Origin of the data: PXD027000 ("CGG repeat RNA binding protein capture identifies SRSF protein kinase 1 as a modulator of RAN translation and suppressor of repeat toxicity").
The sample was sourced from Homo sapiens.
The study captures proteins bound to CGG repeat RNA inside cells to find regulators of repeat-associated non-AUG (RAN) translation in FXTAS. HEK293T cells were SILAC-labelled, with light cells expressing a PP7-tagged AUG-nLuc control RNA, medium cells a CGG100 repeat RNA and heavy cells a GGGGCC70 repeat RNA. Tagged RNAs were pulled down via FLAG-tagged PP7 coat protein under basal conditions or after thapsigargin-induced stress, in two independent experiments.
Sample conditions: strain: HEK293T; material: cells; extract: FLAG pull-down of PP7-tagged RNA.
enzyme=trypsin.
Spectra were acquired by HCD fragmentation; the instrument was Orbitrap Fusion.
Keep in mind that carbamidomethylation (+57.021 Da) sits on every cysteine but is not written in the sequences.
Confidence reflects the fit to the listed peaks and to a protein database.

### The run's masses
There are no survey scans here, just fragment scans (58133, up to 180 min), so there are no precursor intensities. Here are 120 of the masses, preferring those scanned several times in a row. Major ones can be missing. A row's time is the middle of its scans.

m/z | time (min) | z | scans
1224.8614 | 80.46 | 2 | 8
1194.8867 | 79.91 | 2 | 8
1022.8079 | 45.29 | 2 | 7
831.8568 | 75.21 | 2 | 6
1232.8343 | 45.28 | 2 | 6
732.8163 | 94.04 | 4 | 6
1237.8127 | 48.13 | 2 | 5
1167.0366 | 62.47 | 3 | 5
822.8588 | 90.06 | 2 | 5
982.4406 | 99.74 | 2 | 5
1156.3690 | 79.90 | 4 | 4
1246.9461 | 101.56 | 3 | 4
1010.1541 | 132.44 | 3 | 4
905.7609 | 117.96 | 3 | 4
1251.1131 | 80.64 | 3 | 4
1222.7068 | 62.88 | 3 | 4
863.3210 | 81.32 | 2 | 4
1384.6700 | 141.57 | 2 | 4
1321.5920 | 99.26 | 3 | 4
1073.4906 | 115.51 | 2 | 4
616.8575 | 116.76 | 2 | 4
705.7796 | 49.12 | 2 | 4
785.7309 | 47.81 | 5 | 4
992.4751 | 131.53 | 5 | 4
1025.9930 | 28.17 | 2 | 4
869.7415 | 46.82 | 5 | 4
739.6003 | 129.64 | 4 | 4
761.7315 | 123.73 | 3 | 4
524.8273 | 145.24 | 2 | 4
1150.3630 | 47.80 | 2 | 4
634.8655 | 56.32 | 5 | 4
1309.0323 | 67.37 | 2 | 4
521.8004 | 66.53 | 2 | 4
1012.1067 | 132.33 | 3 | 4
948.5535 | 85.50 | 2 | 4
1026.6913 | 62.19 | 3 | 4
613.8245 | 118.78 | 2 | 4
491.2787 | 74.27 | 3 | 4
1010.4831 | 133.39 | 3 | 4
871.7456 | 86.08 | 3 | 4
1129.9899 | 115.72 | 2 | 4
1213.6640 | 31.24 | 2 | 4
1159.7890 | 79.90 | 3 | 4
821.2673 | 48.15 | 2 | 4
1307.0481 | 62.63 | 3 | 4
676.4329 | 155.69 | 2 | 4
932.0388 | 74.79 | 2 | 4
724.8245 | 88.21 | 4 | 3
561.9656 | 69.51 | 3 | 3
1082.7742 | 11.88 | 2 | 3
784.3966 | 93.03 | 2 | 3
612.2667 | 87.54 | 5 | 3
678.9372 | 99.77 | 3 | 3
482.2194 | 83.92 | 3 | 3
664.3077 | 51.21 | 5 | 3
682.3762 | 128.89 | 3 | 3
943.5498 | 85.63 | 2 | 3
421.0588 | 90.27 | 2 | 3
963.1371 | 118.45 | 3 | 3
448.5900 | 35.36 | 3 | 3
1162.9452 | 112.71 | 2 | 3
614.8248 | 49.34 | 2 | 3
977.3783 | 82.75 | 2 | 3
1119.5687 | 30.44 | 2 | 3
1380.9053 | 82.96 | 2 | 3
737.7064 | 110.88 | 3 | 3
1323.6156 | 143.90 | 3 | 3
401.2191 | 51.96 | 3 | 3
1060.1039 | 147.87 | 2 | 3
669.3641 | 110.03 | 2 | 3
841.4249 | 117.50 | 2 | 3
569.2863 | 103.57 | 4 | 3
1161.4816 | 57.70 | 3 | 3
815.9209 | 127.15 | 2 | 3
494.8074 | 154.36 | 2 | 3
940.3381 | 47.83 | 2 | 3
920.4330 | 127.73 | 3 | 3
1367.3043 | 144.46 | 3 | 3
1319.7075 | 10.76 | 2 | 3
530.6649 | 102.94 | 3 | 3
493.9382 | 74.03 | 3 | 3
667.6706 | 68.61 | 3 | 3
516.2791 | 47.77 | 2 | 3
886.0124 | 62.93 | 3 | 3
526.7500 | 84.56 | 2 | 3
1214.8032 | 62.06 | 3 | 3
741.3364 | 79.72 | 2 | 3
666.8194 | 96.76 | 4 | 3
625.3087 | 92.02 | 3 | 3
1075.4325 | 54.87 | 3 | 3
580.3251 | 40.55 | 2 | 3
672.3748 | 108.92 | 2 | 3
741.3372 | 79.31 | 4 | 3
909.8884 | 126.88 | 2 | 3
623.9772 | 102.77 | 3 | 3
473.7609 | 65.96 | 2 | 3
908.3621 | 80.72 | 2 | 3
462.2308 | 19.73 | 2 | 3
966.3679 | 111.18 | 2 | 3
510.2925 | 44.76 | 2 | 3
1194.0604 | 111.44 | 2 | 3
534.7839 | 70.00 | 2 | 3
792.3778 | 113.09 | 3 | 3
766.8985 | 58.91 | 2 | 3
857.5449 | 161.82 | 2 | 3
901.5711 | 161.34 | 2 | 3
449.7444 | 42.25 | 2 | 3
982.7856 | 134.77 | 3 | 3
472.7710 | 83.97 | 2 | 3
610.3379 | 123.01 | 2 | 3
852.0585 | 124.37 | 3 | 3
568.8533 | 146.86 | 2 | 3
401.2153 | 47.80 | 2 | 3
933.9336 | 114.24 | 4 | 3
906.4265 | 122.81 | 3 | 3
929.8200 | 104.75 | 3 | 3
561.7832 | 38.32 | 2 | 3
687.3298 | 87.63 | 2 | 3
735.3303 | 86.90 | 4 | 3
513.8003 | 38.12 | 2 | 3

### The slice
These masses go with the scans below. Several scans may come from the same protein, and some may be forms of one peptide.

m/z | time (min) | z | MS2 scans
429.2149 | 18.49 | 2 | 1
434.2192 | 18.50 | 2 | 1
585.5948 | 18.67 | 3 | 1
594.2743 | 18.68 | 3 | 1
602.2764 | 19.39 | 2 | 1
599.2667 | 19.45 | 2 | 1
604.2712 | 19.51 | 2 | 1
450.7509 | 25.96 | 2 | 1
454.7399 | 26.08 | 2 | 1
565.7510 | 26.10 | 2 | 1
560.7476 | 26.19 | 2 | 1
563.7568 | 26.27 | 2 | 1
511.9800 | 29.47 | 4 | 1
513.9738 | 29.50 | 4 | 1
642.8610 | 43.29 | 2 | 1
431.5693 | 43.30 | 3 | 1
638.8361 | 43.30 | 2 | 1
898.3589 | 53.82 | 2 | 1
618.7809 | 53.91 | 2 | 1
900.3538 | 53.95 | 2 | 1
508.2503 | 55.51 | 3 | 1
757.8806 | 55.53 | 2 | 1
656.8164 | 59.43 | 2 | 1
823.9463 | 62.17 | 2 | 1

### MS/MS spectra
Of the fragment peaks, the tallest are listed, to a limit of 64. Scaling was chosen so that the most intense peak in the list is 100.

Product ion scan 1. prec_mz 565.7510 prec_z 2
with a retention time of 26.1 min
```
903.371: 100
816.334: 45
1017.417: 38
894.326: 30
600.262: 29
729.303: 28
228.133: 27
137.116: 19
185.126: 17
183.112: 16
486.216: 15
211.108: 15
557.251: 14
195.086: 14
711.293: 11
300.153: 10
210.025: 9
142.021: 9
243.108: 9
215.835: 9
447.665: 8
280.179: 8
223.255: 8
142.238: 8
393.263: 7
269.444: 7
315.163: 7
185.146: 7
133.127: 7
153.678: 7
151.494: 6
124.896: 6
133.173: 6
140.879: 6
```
Candidate peptides:
1) LNSSENGEDR(+10) (prob. 99%)
Labelled peaks:
185.126  y1
211.108  b2-NH3
228.133  b2
300.153  y2
315.163  b3
486.216  y4
600.262  y5
711.293  y6-H2O
729.303  y6
816.334  y7
903.371  y8
1017.417  y9

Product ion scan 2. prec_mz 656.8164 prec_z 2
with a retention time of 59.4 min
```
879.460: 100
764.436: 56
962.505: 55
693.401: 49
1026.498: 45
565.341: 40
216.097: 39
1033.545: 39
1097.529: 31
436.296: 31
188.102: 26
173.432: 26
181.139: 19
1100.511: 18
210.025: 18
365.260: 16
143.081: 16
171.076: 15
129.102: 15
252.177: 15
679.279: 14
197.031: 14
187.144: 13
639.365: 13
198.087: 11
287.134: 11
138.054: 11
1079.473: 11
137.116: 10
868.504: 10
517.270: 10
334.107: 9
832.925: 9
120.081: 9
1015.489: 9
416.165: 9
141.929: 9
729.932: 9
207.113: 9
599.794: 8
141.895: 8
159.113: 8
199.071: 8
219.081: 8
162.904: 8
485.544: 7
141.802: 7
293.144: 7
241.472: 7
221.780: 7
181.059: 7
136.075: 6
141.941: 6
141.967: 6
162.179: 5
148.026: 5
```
Candidate peptides:
1) NTAM(ox)DAQEALAR(+6) (prob. 99%)
Labelled peaks:
181.139  y1
188.102  a2
198.087  b2-H2O
199.071  b2-NH3
216.097  b2
219.081  internal AM(ox)
252.177  y2
287.134  b3
334.107  internal AM(ox)D
365.260  y3
416.165  b4-H2O
436.296  y4
565.341  y5
599.794  y11^2+
693.401  y6
764.436  y7
879.460  y8
962.505  y9-CH4SO
1026.498  y9
1097.529  y10

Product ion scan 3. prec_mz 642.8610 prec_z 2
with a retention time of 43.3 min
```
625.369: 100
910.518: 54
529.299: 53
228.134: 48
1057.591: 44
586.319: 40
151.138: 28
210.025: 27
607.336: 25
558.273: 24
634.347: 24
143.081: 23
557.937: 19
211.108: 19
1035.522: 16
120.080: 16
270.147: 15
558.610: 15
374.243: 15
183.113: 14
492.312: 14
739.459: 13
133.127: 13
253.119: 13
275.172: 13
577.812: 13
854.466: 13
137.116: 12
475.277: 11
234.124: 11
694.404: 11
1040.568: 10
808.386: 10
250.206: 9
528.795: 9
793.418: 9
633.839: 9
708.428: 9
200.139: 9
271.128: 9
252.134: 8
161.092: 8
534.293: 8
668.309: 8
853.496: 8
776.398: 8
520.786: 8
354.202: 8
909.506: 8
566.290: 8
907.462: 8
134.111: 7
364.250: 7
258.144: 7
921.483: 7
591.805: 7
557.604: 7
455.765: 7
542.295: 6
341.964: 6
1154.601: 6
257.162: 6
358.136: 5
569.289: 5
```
Candidate peptides:
1) LNFGNK(+4)DQNVK(+4) (prob. 99%)
Labelled peaks:
120.080  imm. F
133.127  y1-H2O
134.111  y1-NH3
151.138  y1
200.139  a2
211.108  b2-NH3
228.134  b2
250.206  y2
358.136  internal DQN
364.250  y3
455.765  y8^2+
475.277  y4-NH3
492.312  y4
520.786  y9-NH3^2+
529.299  y9^2+
577.812  y10-NH3^2+
586.319  y10^2+
607.336  y5
634.347  prec-NH3^2+
739.459  y6
776.398  b7-NH3
793.418  b7
853.496  y7
910.518  y8
921.483  b8
1035.522  b9
1040.568  y9-NH3
1057.591  y9
1154.601  y10-NH3

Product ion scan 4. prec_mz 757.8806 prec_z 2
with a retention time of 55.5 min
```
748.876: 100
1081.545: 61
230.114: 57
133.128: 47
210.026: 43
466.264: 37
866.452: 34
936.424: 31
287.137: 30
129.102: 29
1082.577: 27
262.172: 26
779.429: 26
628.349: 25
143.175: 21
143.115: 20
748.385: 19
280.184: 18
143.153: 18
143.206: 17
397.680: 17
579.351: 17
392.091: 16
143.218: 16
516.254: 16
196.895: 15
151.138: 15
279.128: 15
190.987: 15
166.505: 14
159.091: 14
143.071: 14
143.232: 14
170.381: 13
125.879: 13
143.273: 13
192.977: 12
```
Candidate peptides:
1) EGDK(+4)SQSAEIWEK(+4) (prob. 99%)
Labelled peaks:
133.128  y1-H2O
151.138  y1
159.091  imm. W
262.172  y2-H2O
280.184  y2
287.137  internal QSA
466.264  y3
516.254  b10-H2O^2+
579.351  y4
748.876  prec-H2O^2+
779.429  y6
866.452  y7
936.424  b9
1081.545  y9

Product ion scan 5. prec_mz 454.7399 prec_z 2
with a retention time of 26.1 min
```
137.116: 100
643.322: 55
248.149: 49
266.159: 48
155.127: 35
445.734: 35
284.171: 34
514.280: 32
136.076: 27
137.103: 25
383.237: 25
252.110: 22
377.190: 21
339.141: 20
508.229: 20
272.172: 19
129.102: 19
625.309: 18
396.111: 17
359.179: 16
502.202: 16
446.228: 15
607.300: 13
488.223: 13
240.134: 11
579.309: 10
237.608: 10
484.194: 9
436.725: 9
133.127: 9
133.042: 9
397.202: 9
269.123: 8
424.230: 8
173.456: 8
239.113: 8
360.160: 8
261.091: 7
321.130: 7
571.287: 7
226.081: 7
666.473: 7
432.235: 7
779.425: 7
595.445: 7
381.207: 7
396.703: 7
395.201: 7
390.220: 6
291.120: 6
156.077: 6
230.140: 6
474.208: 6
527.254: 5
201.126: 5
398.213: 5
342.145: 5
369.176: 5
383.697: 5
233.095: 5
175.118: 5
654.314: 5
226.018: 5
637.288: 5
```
Candidate peptides:
1) EK(+8)EMVEK(+8) (prob. 99%)
Labelled peaks:
137.116  y1-H2O
155.127  y1
233.095  internal EM-CO
248.149  b2-H2O
261.091  internal EM
266.159  b2
284.171  y2
360.160  internal EMV
377.190  b3-H2O
383.237  y3
390.220  y6^2+
395.201  b3
397.202  internal K(+8)EM
445.734  prec-H2O^2+
446.228  prec-NH3^2+
508.229  b4-H2O
514.280  y4
607.300  b5-H2O
625.309  b5
643.322  y5
779.425  y6

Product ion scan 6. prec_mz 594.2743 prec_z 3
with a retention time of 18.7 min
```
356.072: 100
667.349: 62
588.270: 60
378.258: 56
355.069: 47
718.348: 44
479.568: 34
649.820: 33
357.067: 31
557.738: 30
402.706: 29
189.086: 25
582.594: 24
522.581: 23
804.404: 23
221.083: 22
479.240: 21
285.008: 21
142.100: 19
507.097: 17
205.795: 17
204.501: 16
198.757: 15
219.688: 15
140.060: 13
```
Candidate peptides:
1) SEEHNDK(+8)EHSSDK(+8)GR(+10) (prob. 80%)
Labelled peaks:
189.086  a2
378.258  y3
402.706  y7^2+
557.738  b9^2+
588.270  prec-H2O^3+
649.820  y11^2+
667.349  y6
718.348  y12^2+
804.404  y7

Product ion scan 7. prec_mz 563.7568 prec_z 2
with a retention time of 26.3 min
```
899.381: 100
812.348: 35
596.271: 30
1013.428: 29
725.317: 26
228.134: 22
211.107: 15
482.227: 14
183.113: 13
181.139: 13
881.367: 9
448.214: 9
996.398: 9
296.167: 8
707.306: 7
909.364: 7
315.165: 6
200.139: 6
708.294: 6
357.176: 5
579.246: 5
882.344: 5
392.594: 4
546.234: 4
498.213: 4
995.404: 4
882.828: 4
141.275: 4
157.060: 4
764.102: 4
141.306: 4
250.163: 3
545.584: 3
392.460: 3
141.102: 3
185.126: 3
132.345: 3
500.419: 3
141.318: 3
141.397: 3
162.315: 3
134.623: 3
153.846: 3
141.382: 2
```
Against scan 1, this peptide measures about 3.99 Da lighter. Recurring here: that scan's b2 and b3. Shifted by that mass: scan 1's y1 to 181.139, y2 to 296.167, y4 to 482.227, y5 to 596.271, y6 to 725.317.
Candidate peptides:
1) LNSSENGEDR(+6) (prob. 99%)
Labelled peaks:
181.139  y1
200.139  a2
211.107  b2-NH3
228.134  b2
296.167  y2
315.165  b3
482.227  y4
498.213  y9-H2O^2+
579.246  y5-NH3
596.271  y5
707.306  y6-H2O
708.294  y6-NH3
725.317  y6
812.348  y7
881.367  y8-H2O
899.381  y8
995.404  y9-H2O
996.398  y9-NH3
1013.428  y9

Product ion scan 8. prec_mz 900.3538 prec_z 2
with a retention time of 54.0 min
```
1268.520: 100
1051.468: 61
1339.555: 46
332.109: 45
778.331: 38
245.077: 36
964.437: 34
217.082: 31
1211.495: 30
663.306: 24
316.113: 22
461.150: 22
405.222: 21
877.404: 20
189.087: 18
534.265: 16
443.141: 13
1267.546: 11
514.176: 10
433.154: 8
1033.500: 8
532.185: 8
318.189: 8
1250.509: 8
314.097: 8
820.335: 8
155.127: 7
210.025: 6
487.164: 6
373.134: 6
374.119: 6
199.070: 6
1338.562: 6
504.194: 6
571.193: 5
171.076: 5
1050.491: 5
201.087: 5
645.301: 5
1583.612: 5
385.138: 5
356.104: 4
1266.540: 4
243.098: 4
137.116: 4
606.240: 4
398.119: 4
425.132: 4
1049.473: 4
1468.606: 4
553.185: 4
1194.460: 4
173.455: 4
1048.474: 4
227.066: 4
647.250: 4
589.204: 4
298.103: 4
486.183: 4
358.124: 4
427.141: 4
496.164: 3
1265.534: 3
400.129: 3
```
Candidate peptides:
1) SEDEAGCSSVDEESYK(+8) (prob. 99%)
Labelled peaks:
137.116  y1-H2O
155.127  y1
189.087  a2
199.070  b2-H2O
201.087  internal EA
217.082  b2
227.066  internal ED-H2O
245.077  internal ED
298.103  internal DEA-H2O
314.097  b3-H2O
316.113  internal DEA
318.189  y2
332.109  b3
373.134  internal DEAG
374.119  internal EDE
405.222  y3
433.154  a4
443.141  b4-H2O
461.150  b4
504.194  a5
514.176  b5-H2O
532.185  b5
534.265  y4
571.193  b6-H2O
589.204  b6
645.301  y5-H2O
663.306  y5
778.331  y6
877.404  y7
964.437  y8
1051.468  y9
1194.460  y10-NH3
1211.495  y10
1250.509  y11-H2O
1268.520  y11
1339.555  y12
1468.606  y13
1583.612  y14

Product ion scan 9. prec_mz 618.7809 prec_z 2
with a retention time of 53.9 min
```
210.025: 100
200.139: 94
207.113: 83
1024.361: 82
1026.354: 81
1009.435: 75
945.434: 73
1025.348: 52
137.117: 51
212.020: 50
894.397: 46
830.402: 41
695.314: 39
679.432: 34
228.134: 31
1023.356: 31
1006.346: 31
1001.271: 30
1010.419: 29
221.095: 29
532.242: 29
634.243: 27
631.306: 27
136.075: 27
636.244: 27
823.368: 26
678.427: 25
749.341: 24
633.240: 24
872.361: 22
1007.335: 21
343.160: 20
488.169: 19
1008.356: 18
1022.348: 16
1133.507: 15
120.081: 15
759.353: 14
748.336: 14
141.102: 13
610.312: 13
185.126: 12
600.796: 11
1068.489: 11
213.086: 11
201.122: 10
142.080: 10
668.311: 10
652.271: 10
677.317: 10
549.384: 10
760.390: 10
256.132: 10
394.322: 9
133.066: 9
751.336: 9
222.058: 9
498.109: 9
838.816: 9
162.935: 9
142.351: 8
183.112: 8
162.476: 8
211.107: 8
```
Candidate peptides:
1) NLDAQYEM(ox)AR(+10) (prob. 99%)
Labelled peaks:
136.075  imm. Y
185.126  y1
200.139  a2
211.107  b2-NH3
228.134  b2
343.160  b3
532.242  y4
631.306  y5-CH4SO
695.314  y5
823.368  y6
830.402  y7-CH4SO
894.397  y7
945.434  y8-CH4SO
1009.435  y8

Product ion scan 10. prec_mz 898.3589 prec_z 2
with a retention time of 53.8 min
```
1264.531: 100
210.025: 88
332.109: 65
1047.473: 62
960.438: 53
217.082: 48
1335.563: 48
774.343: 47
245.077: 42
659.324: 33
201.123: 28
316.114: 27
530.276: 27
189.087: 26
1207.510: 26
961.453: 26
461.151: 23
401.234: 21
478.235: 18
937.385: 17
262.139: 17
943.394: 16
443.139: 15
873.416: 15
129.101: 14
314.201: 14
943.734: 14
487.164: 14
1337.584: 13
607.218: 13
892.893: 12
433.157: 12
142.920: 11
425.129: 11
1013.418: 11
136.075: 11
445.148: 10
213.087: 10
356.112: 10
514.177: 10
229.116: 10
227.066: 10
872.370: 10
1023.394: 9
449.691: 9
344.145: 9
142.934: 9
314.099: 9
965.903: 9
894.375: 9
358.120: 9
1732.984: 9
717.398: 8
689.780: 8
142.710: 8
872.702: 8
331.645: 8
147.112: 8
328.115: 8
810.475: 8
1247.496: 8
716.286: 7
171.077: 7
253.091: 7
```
Against scan 8, the neutral mass is about 3.99 Da lighter. Recurring here: scan 8's b2, b3 and b4. Moved by the same mass: that scan's y2 to 314.201, y3 to 401.234, y4 to 530.276, y5 to 659.324, y6 to 774.343.
Candidate peptides:
1) SEDEAGCSSVDEESYK(+4) (prob. 99%)
Labelled peaks:
136.075  imm. Y
189.087  a2
217.082  b2
227.066  internal ED-H2O
245.077  internal ED
314.099  b3-H2O
314.201  y2
316.114  internal DEA
332.109  b3
344.145  internal VDE
401.234  y3
433.157  a4
443.139  b4-H2O
461.151  b4
514.177  b5-H2O
530.276  y4
659.324  y5
774.343  y6
873.416  y7
960.438  y8
1047.473  y9
1207.510  y10
1247.496  y11-NH3
1264.531  y11
1335.563  y12

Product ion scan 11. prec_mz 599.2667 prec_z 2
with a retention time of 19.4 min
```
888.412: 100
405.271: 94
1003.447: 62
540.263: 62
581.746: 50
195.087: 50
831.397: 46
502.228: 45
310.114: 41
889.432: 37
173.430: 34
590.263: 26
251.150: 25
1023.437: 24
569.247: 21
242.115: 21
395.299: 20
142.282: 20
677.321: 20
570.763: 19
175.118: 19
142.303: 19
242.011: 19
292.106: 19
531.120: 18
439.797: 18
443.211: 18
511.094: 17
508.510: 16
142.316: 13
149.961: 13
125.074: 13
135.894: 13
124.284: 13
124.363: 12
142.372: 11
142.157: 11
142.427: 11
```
Candidate peptides:
1) GHDGPGHGGGGHR (prob. 99%)
Labelled peaks:
175.118  y1
195.087  b2
292.106  b3-H2O
310.114  b3
502.228  y11^2+
540.263  y6
590.263  prec-H2O^2+
677.321  y7
831.397  y9
888.412  y10
1003.447  y11

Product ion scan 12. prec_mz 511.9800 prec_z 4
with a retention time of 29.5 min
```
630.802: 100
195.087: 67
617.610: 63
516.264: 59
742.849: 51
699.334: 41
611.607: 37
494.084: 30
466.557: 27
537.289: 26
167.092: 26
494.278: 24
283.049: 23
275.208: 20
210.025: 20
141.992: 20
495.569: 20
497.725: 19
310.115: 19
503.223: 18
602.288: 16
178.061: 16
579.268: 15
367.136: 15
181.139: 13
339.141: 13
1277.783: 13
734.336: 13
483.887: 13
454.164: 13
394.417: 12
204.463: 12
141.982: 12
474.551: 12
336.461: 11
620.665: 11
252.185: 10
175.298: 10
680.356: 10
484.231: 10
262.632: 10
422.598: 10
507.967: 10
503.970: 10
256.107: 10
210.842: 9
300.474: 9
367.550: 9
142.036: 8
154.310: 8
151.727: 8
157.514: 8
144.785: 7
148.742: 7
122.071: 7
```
Candidate peptides:
1) GHDGGHSHGGDMSNR(+6)PVCR(+6) (prob. 99%)
Labelled peaks:
167.092  a2
181.139  y1
195.087  b2
310.115  b3
339.141  a4
367.136  b4
466.557  y12^3+
495.569  y13^3+
497.725  y18^4+
516.264  y8^2+
537.289  y4
579.268  y16^3+
602.288  y10^2+
617.610  y17^3+
630.802  y11^2+
699.334  y12^2+
734.336  y13-NH3^2+
742.849  y13^2+

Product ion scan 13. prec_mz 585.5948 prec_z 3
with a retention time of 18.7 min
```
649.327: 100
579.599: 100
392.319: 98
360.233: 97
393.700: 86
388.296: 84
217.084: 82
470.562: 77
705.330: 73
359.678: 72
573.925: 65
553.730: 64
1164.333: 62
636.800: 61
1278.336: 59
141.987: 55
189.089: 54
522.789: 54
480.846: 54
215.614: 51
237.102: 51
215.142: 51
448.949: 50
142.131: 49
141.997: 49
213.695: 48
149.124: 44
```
Candidate peptides:
1) SEEHNDKEHSSDKGR (prob. 90%)
Labelled peaks:
189.089  a2
217.084  b2
360.233  y3
393.700  y7^2+
553.730  b9^2+
579.599  prec-H2O^3+
636.800  y11^2+
649.327  y6
705.330  y12^2+

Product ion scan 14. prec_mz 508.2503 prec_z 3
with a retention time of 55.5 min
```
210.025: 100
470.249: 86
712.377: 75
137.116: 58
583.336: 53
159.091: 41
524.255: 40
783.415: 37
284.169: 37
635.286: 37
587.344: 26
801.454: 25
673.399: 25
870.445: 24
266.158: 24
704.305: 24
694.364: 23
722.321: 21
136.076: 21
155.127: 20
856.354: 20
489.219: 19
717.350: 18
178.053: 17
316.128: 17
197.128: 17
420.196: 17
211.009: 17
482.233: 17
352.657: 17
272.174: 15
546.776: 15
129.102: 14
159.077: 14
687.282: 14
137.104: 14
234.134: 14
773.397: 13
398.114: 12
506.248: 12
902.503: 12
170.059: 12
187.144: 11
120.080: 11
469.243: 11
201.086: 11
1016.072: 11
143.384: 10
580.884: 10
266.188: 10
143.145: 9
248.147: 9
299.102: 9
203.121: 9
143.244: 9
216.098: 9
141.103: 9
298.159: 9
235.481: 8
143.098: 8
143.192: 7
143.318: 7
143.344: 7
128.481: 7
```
Candidate peptides:
1) EGDK(+8)SQSAEIWEK(+8) (prob. 99%)
Labelled peaks:
137.116  y1-H2O
155.127  y1
159.077  a2
159.091  imm. W
266.158  y2-H2O
284.169  y2
420.196  b4-H2O
470.249  y3
583.336  y4
635.286  b6-H2O
694.364  y5-H2O
712.377  y5
722.321  b7-H2O
783.415  y6
870.445  y7

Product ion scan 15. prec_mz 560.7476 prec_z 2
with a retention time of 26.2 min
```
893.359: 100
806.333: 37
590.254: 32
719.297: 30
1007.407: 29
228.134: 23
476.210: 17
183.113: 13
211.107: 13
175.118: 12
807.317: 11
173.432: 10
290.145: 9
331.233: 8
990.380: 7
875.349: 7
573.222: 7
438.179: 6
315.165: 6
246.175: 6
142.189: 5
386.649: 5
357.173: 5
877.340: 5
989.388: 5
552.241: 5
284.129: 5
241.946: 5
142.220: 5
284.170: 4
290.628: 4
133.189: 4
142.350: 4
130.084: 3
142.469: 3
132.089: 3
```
Relative to scan 7, this peptide measures about 6.02 Da lighter. The peaks in common include that scan's b2 and b3. Moved by the same mass: scan 7's y1 to 175.118, y2 to 290.145, y4 to 476.210, y5 to 590.254, y6 to 719.297.
Candidate peptides:
1) LNSSENGEDR (prob. 99%)
Labelled peaks:
175.118  y1
211.107  b2-NH3
228.134  b2
290.145  y2
315.165  b3
438.179  y8-H2O^2+
476.210  y4
552.241  prec-NH3^2+
573.222  y5-NH3
590.254  y5
719.297  y6
806.333  y7
875.349  y8-H2O
893.359  y8
989.388  y9-H2O
990.380  y9-NH3
1007.407  y9

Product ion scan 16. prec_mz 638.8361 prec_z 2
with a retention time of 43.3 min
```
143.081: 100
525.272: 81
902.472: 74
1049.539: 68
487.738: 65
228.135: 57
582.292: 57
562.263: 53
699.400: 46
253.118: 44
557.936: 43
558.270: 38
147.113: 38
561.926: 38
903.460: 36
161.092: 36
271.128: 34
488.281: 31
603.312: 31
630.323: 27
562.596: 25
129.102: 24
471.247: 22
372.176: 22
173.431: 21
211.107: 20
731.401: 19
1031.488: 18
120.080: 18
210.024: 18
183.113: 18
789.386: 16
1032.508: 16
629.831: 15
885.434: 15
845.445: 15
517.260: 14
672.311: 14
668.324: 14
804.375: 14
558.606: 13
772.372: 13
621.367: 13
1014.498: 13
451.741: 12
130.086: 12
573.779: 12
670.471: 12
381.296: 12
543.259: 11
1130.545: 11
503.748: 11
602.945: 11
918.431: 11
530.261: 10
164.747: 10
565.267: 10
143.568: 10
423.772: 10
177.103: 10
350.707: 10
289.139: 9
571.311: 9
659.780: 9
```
Against scan 3, this peptide measures about 8.05 Da lighter. Recurring here: that scan's b2. Shifted by that mass, divided by the ion's charge: that scan's y6 to 731.401, y7 to 845.445, y8 to 902.472, y8^2+ to 451.741, y9 to 1049.539.
Candidate peptides:
1) LNFGNKDQNVK (prob. 99%)
Labelled peaks:
120.080  imm. F
129.102  y1-H2O
130.086  y1-NH3
147.113  y1
211.107  b2-NH3
228.135  b2
451.741  y8^2+
471.247  y4-NH3
488.281  y4
525.272  y9^2+
573.779  y10-NH3^2+
582.292  y10^2+
603.312  y5
629.831  prec-H2O^2+
630.323  prec-NH3^2+
731.401  y6
772.372  b7-NH3
789.386  b7
845.445  y7
885.434  y8-NH3
902.472  y8
1031.488  b9
1032.508  y9-NH3
1049.539  y9
1130.545  b10

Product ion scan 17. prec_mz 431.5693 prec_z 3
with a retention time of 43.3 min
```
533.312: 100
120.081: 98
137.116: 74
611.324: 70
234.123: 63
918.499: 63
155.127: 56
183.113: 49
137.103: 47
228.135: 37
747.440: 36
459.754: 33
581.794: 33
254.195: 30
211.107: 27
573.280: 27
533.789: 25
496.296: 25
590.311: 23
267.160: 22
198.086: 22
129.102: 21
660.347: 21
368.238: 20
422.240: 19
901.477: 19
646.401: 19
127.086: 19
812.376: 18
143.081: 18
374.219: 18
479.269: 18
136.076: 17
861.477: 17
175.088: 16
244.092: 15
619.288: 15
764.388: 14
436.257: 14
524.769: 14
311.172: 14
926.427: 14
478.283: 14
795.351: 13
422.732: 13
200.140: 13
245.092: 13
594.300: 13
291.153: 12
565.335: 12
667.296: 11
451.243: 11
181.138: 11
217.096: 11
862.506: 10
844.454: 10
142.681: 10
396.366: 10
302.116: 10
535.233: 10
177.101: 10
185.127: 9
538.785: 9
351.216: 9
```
Against scan 16, the neutral mass is about 16.03 Da heavier. Recurring here: that scan's b2. Moved by the same mass, divided by the ion's charge: scan 16's y6 to 747.440, y7 to 861.477, y8 to 918.499, y8^2+ to 459.754, y10^2+ to 590.311.
Candidate peptides:
1) LNFGNK(+8)DQNVK(+8) (prob. 99%)
Labelled peaks:
120.081  imm. F
137.116  y1-H2O
155.127  y1
200.140  a2
211.107  b2-NH3
228.135  b2
244.092  internal DQ
254.195  y2
351.216  y3-NH3
368.238  y3
374.219  y6^2+
422.240  y7-H2O^2+
422.732  y7-NH3^2+
451.243  y8-NH3^2+
459.754  y8^2+
478.283  y4-H2O
479.269  y4-NH3
496.296  y4
524.769  y9-NH3^2+
581.794  y10-NH3^2+
590.311  y10^2+
594.300  y5-NH3
611.324  y5
747.440  y6
844.454  y7-NH3
861.477  y7
901.477  y8-NH3
918.499  y8

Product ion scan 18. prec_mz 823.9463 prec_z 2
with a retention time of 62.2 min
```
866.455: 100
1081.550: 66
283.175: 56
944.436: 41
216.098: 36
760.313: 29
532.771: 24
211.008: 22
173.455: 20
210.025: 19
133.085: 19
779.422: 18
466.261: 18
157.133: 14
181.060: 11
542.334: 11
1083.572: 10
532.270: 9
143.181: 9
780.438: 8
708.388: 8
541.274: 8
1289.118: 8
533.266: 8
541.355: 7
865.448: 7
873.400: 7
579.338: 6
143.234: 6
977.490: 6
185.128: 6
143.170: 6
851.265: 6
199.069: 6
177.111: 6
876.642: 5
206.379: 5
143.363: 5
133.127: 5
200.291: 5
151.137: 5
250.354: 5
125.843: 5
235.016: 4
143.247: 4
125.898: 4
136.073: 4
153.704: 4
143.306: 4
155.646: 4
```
Relative to scan 4, the neutral mass is about 132.13 Da heavier. The peaks in common include that scan's y1, y3, y4, y6, y7 and y9.
Candidate peptides:
1) K(+4)EGDK(+4)SQSAEIWEK(+4) (prob. 98%)
Labelled peaks:
133.127  y1-H2O
151.137  y1
466.261  y3
532.270  y9-H2O^2+
532.771  y9-NH3^2+
541.274  y9^2+
579.338  y4
708.388  y5
779.422  y6
866.455  y7
977.490  y8-NH3
1081.550  y9

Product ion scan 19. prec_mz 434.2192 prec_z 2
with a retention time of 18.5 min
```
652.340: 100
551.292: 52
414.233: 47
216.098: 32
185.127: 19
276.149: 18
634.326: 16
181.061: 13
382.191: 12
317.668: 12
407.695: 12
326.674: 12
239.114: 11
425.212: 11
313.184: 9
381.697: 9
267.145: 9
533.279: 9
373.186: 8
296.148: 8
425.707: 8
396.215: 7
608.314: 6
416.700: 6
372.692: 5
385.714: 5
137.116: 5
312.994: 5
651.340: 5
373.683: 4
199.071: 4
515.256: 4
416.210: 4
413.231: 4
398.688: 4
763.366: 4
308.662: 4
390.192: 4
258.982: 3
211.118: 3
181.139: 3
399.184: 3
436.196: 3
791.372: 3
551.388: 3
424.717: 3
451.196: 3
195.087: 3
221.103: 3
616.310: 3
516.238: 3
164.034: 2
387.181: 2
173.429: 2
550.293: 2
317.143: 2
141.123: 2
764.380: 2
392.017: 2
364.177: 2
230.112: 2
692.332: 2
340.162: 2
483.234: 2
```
Candidate peptides:
1) SQTHTQR(+10) (prob. 99%)
Labelled peaks:
185.127  y1
199.071  b2-NH3
211.118  internal TH-CO
216.098  b2
221.103  internal TH-H2O
230.112  internal QT
239.114  internal TH
267.145  y4-H2O^2+
276.149  y4^2+
313.184  y2
317.143  b3
317.668  y5-H2O^2+
326.674  y5^2+
340.162  internal THT
381.697  y6-H2O^2+
382.191  y6-NH3^2+
414.233  y3
425.212  prec-H2O^2+
425.707  prec-NH3^2+
436.196  b4-H2O
533.279  y4-H2O
551.292  y4
634.326  y5-H2O
652.340  y5
763.366  y6-NH3

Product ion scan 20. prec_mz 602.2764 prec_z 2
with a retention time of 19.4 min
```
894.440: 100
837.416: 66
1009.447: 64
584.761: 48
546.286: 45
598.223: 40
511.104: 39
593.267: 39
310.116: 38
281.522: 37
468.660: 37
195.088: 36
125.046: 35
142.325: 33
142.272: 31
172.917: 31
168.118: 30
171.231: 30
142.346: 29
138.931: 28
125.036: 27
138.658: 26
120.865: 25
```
Relative to scan 11, the neutral mass is about 6.02 Da heavier. Shared peaks include scan 11's b2 and b3. Moved by the same mass: scan 11's y6 to 546.286, y9 to 837.416, y10 to 894.440.
Candidate peptides:
1) GHDGPGHGGGGHR(+6) (prob. 85%)
Labelled peaks:
195.088  b2
310.116  b3
546.286  y6
593.267  prec-H2O^2+
837.416  y9
894.440  y10

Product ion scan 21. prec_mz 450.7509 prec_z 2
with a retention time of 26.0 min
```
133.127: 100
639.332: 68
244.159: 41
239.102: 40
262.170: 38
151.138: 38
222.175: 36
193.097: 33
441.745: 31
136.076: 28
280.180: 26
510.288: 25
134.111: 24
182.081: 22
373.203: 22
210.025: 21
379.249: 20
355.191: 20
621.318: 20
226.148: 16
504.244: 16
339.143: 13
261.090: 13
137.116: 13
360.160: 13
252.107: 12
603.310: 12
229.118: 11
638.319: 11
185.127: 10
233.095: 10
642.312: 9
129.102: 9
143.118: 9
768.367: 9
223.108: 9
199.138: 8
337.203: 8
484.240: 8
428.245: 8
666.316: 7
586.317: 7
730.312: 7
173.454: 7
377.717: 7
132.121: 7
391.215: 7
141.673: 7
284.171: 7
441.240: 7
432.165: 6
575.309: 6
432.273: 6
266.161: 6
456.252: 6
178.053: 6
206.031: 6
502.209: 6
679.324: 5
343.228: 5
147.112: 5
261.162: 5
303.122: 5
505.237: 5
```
Candidate peptides:
1) EK(+4)EMVEK(+4) (prob. 99%)
Labelled peaks:
133.127  y1-H2O
134.111  y1-NH3
151.138  y1
244.159  b2-H2O
262.170  b2
280.180  y2
360.160  internal EMV
373.203  b3-H2O
377.717  y6-NH3^2+
379.249  y3
391.215  b3
441.745  prec-H2O^2+
504.244  b4-H2O
510.288  y4
603.310  b5-H2O
621.318  b5
639.332  y5

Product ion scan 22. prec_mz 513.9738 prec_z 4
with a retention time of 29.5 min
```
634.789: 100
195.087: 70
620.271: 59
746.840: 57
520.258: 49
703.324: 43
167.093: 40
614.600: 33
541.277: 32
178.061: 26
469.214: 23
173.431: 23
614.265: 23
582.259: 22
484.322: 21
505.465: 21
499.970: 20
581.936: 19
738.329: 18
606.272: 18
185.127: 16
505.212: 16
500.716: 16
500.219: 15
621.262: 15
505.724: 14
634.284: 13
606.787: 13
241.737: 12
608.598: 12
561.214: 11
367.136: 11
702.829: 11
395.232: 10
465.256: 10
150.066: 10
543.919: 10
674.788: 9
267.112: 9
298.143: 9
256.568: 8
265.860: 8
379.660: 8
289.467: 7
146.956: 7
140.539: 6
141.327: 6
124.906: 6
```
Relative to scan 12, this peptide measures about 7.98 Da heavier. Recurring here: that scan's b2 and b4. Shifted by that mass, divided by the ion's charge: scan 12's y8^2+ to 520.258, y10^2+ to 606.272, y11^2+ to 634.789, y12^2+ to 703.324, y12^3+ to 469.214.
Candidate peptides:
1) GHDGGHSHGGDMSNR(+10)PVCR(+10) (prob. 99%)
Labelled peaks:
167.093  a2
185.127  y1
195.087  b2
367.136  b4
469.214  y12^3+
520.258  y8^2+
541.277  y4
543.919  y14^3+
561.214  b6
581.936  y16^3+
606.272  y10^2+
620.271  y17^3+
634.789  y11^2+
703.324  y12^2+
738.329  y13-NH3^2+
746.840  y13^2+

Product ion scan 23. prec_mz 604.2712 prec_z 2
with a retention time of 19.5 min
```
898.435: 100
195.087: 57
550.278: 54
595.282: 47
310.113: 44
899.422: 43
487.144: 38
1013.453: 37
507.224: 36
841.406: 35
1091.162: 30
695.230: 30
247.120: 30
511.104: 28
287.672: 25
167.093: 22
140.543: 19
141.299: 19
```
Against scan 11, the neutral mass is about 10.01 Da heavier. Recurring here: scan 11's b2 and b3. Shifted by that mass, divided by the ion's charge: scan 11's y6 to 550.278, y9 to 841.406, y10 to 898.435, y11 to 1013.453, y11^2+ to 507.224.
Candidate peptides:
1) GHDGPGHGGGGHR(+10) (prob. 85%)
Labelled peaks:
167.093  a2
195.087  b2
310.113  b3
507.224  y11^2+
550.278  y6
841.406  y9
898.435  y10
1013.453  y11

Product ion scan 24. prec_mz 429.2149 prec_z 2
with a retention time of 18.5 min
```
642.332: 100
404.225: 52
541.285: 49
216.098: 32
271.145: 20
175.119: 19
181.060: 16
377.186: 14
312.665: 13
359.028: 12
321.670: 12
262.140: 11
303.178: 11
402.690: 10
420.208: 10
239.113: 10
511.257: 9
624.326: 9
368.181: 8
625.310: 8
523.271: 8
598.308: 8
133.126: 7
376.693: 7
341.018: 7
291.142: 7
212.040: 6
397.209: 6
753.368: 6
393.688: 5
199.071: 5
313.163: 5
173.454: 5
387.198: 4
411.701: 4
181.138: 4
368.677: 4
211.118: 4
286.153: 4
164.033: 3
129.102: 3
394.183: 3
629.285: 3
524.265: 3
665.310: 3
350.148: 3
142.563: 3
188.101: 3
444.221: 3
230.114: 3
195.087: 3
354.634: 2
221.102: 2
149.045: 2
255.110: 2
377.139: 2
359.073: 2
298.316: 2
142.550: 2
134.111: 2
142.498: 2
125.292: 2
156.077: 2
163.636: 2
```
Compared with scan 19, the neutral mass is about 10.01 Da lighter. Recurring here: that scan's b2. Shifted by that mass, divided by the ion's charge: that scan's y1 to 175.119, y2 to 303.178, y3 to 404.225, y4 to 541.285, y4^2+ to 271.145.
Candidate peptides:
1) SQTHTQR (prob. 98%)
Labelled peaks:
175.119  y1
188.101  a2
199.071  b2-NH3
211.118  internal TH-CO
216.098  b2
221.102  internal TH-H2O
230.114  internal QT
239.113  internal TH
262.140  y4-H2O^2+
271.145  y4^2+
286.153  y2-NH3
303.178  y2
312.665  y5-H2O^2+
321.670  y5^2+
376.693  y6-H2O^2+
377.186  y6-NH3^2+
387.198  y3-NH3
404.225  y3
420.208  prec-H2O^2+
523.271  y4-H2O
541.285  y4
624.326  y5-H2O
625.310  y5-NH3
642.332  y5
753.368  y6-NH3

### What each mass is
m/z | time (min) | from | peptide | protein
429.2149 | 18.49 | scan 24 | SQTHTQR | RSRC2
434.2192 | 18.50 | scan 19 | SQTHTQR(+10) | RSRC2
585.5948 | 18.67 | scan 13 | SEEHNDKEHSSDKGR | RSRC2
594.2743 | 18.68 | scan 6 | SEEHNDK(+8)EHSSDK(+8)GR(+10) (uncertain) | RSRC2, if the peptide is right
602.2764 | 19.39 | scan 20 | GHDGPGHGGGGHR(+6) | PPP1R10
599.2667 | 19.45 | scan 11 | GHDGPGHGGGGHR | PPP1R10
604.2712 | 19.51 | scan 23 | GHDGPGHGGGGHR(+10) | PPP1R10
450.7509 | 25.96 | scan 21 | EK(+4)EMVEK(+4) | RSRC2
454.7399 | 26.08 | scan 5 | EK(+8)EMVEK(+8) | RSRC2
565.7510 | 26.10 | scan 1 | LNSSENGEDR(+10) | RSRC2
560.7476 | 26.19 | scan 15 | LNSSENGEDR | RSRC2
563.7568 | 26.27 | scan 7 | LNSSENGEDR(+6) | RSRC2
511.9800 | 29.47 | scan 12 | GHDGGHSHGGDMSNR(+6)PVCR(+6) | PPP1R10
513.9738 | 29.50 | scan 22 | GHDGGHSHGGDMSNR(+10)PVCR(+10) | PPP1R10
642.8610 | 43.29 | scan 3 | LNFGNK(+4)DQNVK(+4) | RSRC2
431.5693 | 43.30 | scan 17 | LNFGNK(+8)DQNVK(+8) | RSRC2
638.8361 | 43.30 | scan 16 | LNFGNKDQNVK | RSRC2
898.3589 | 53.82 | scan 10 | SEDEAGCSSVDEESYK(+4) | RSRC2
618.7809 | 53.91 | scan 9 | NLDAQYEM(ox)AR(+10) | RSRC2
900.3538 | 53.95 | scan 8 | SEDEAGCSSVDEESYK(+8) | RSRC2
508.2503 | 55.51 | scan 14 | EGDK(+8)SQSAEIWEK(+8) | RSRC2
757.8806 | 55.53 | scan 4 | EGDK(+4)SQSAEIWEK(+4) | RSRC2
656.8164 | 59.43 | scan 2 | NTAM(ox)DAQEALAR(+6) | RSRC2
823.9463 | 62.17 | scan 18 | K(+4)EGDK(+4)SQSAEIWEK(+4) | RSRC2

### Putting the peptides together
- Scans 1, 2, 3, 4, 5, 7, 8, 9, 10, 13, 14, 15, 16, 17, 18, 19, 21 and 24: 10 peptides of Arginine/serine-rich coiled-coil protein 2 (RSRC2, Q7L4I2). These scans cover residues 85-99, 102-111, 230-241, 254-260, 343-367, 376-391 and 402-418 of its 434 residues. Scan 6 may belong here too.
- Scans 11, 12, 20, 22 and 23: 2 peptides of Serine/threonine-protein phosphatase 1 regulatory subunit 10 (PPP1R10, Q96QC0). These scans cover residues 882-913 of its 940 residues.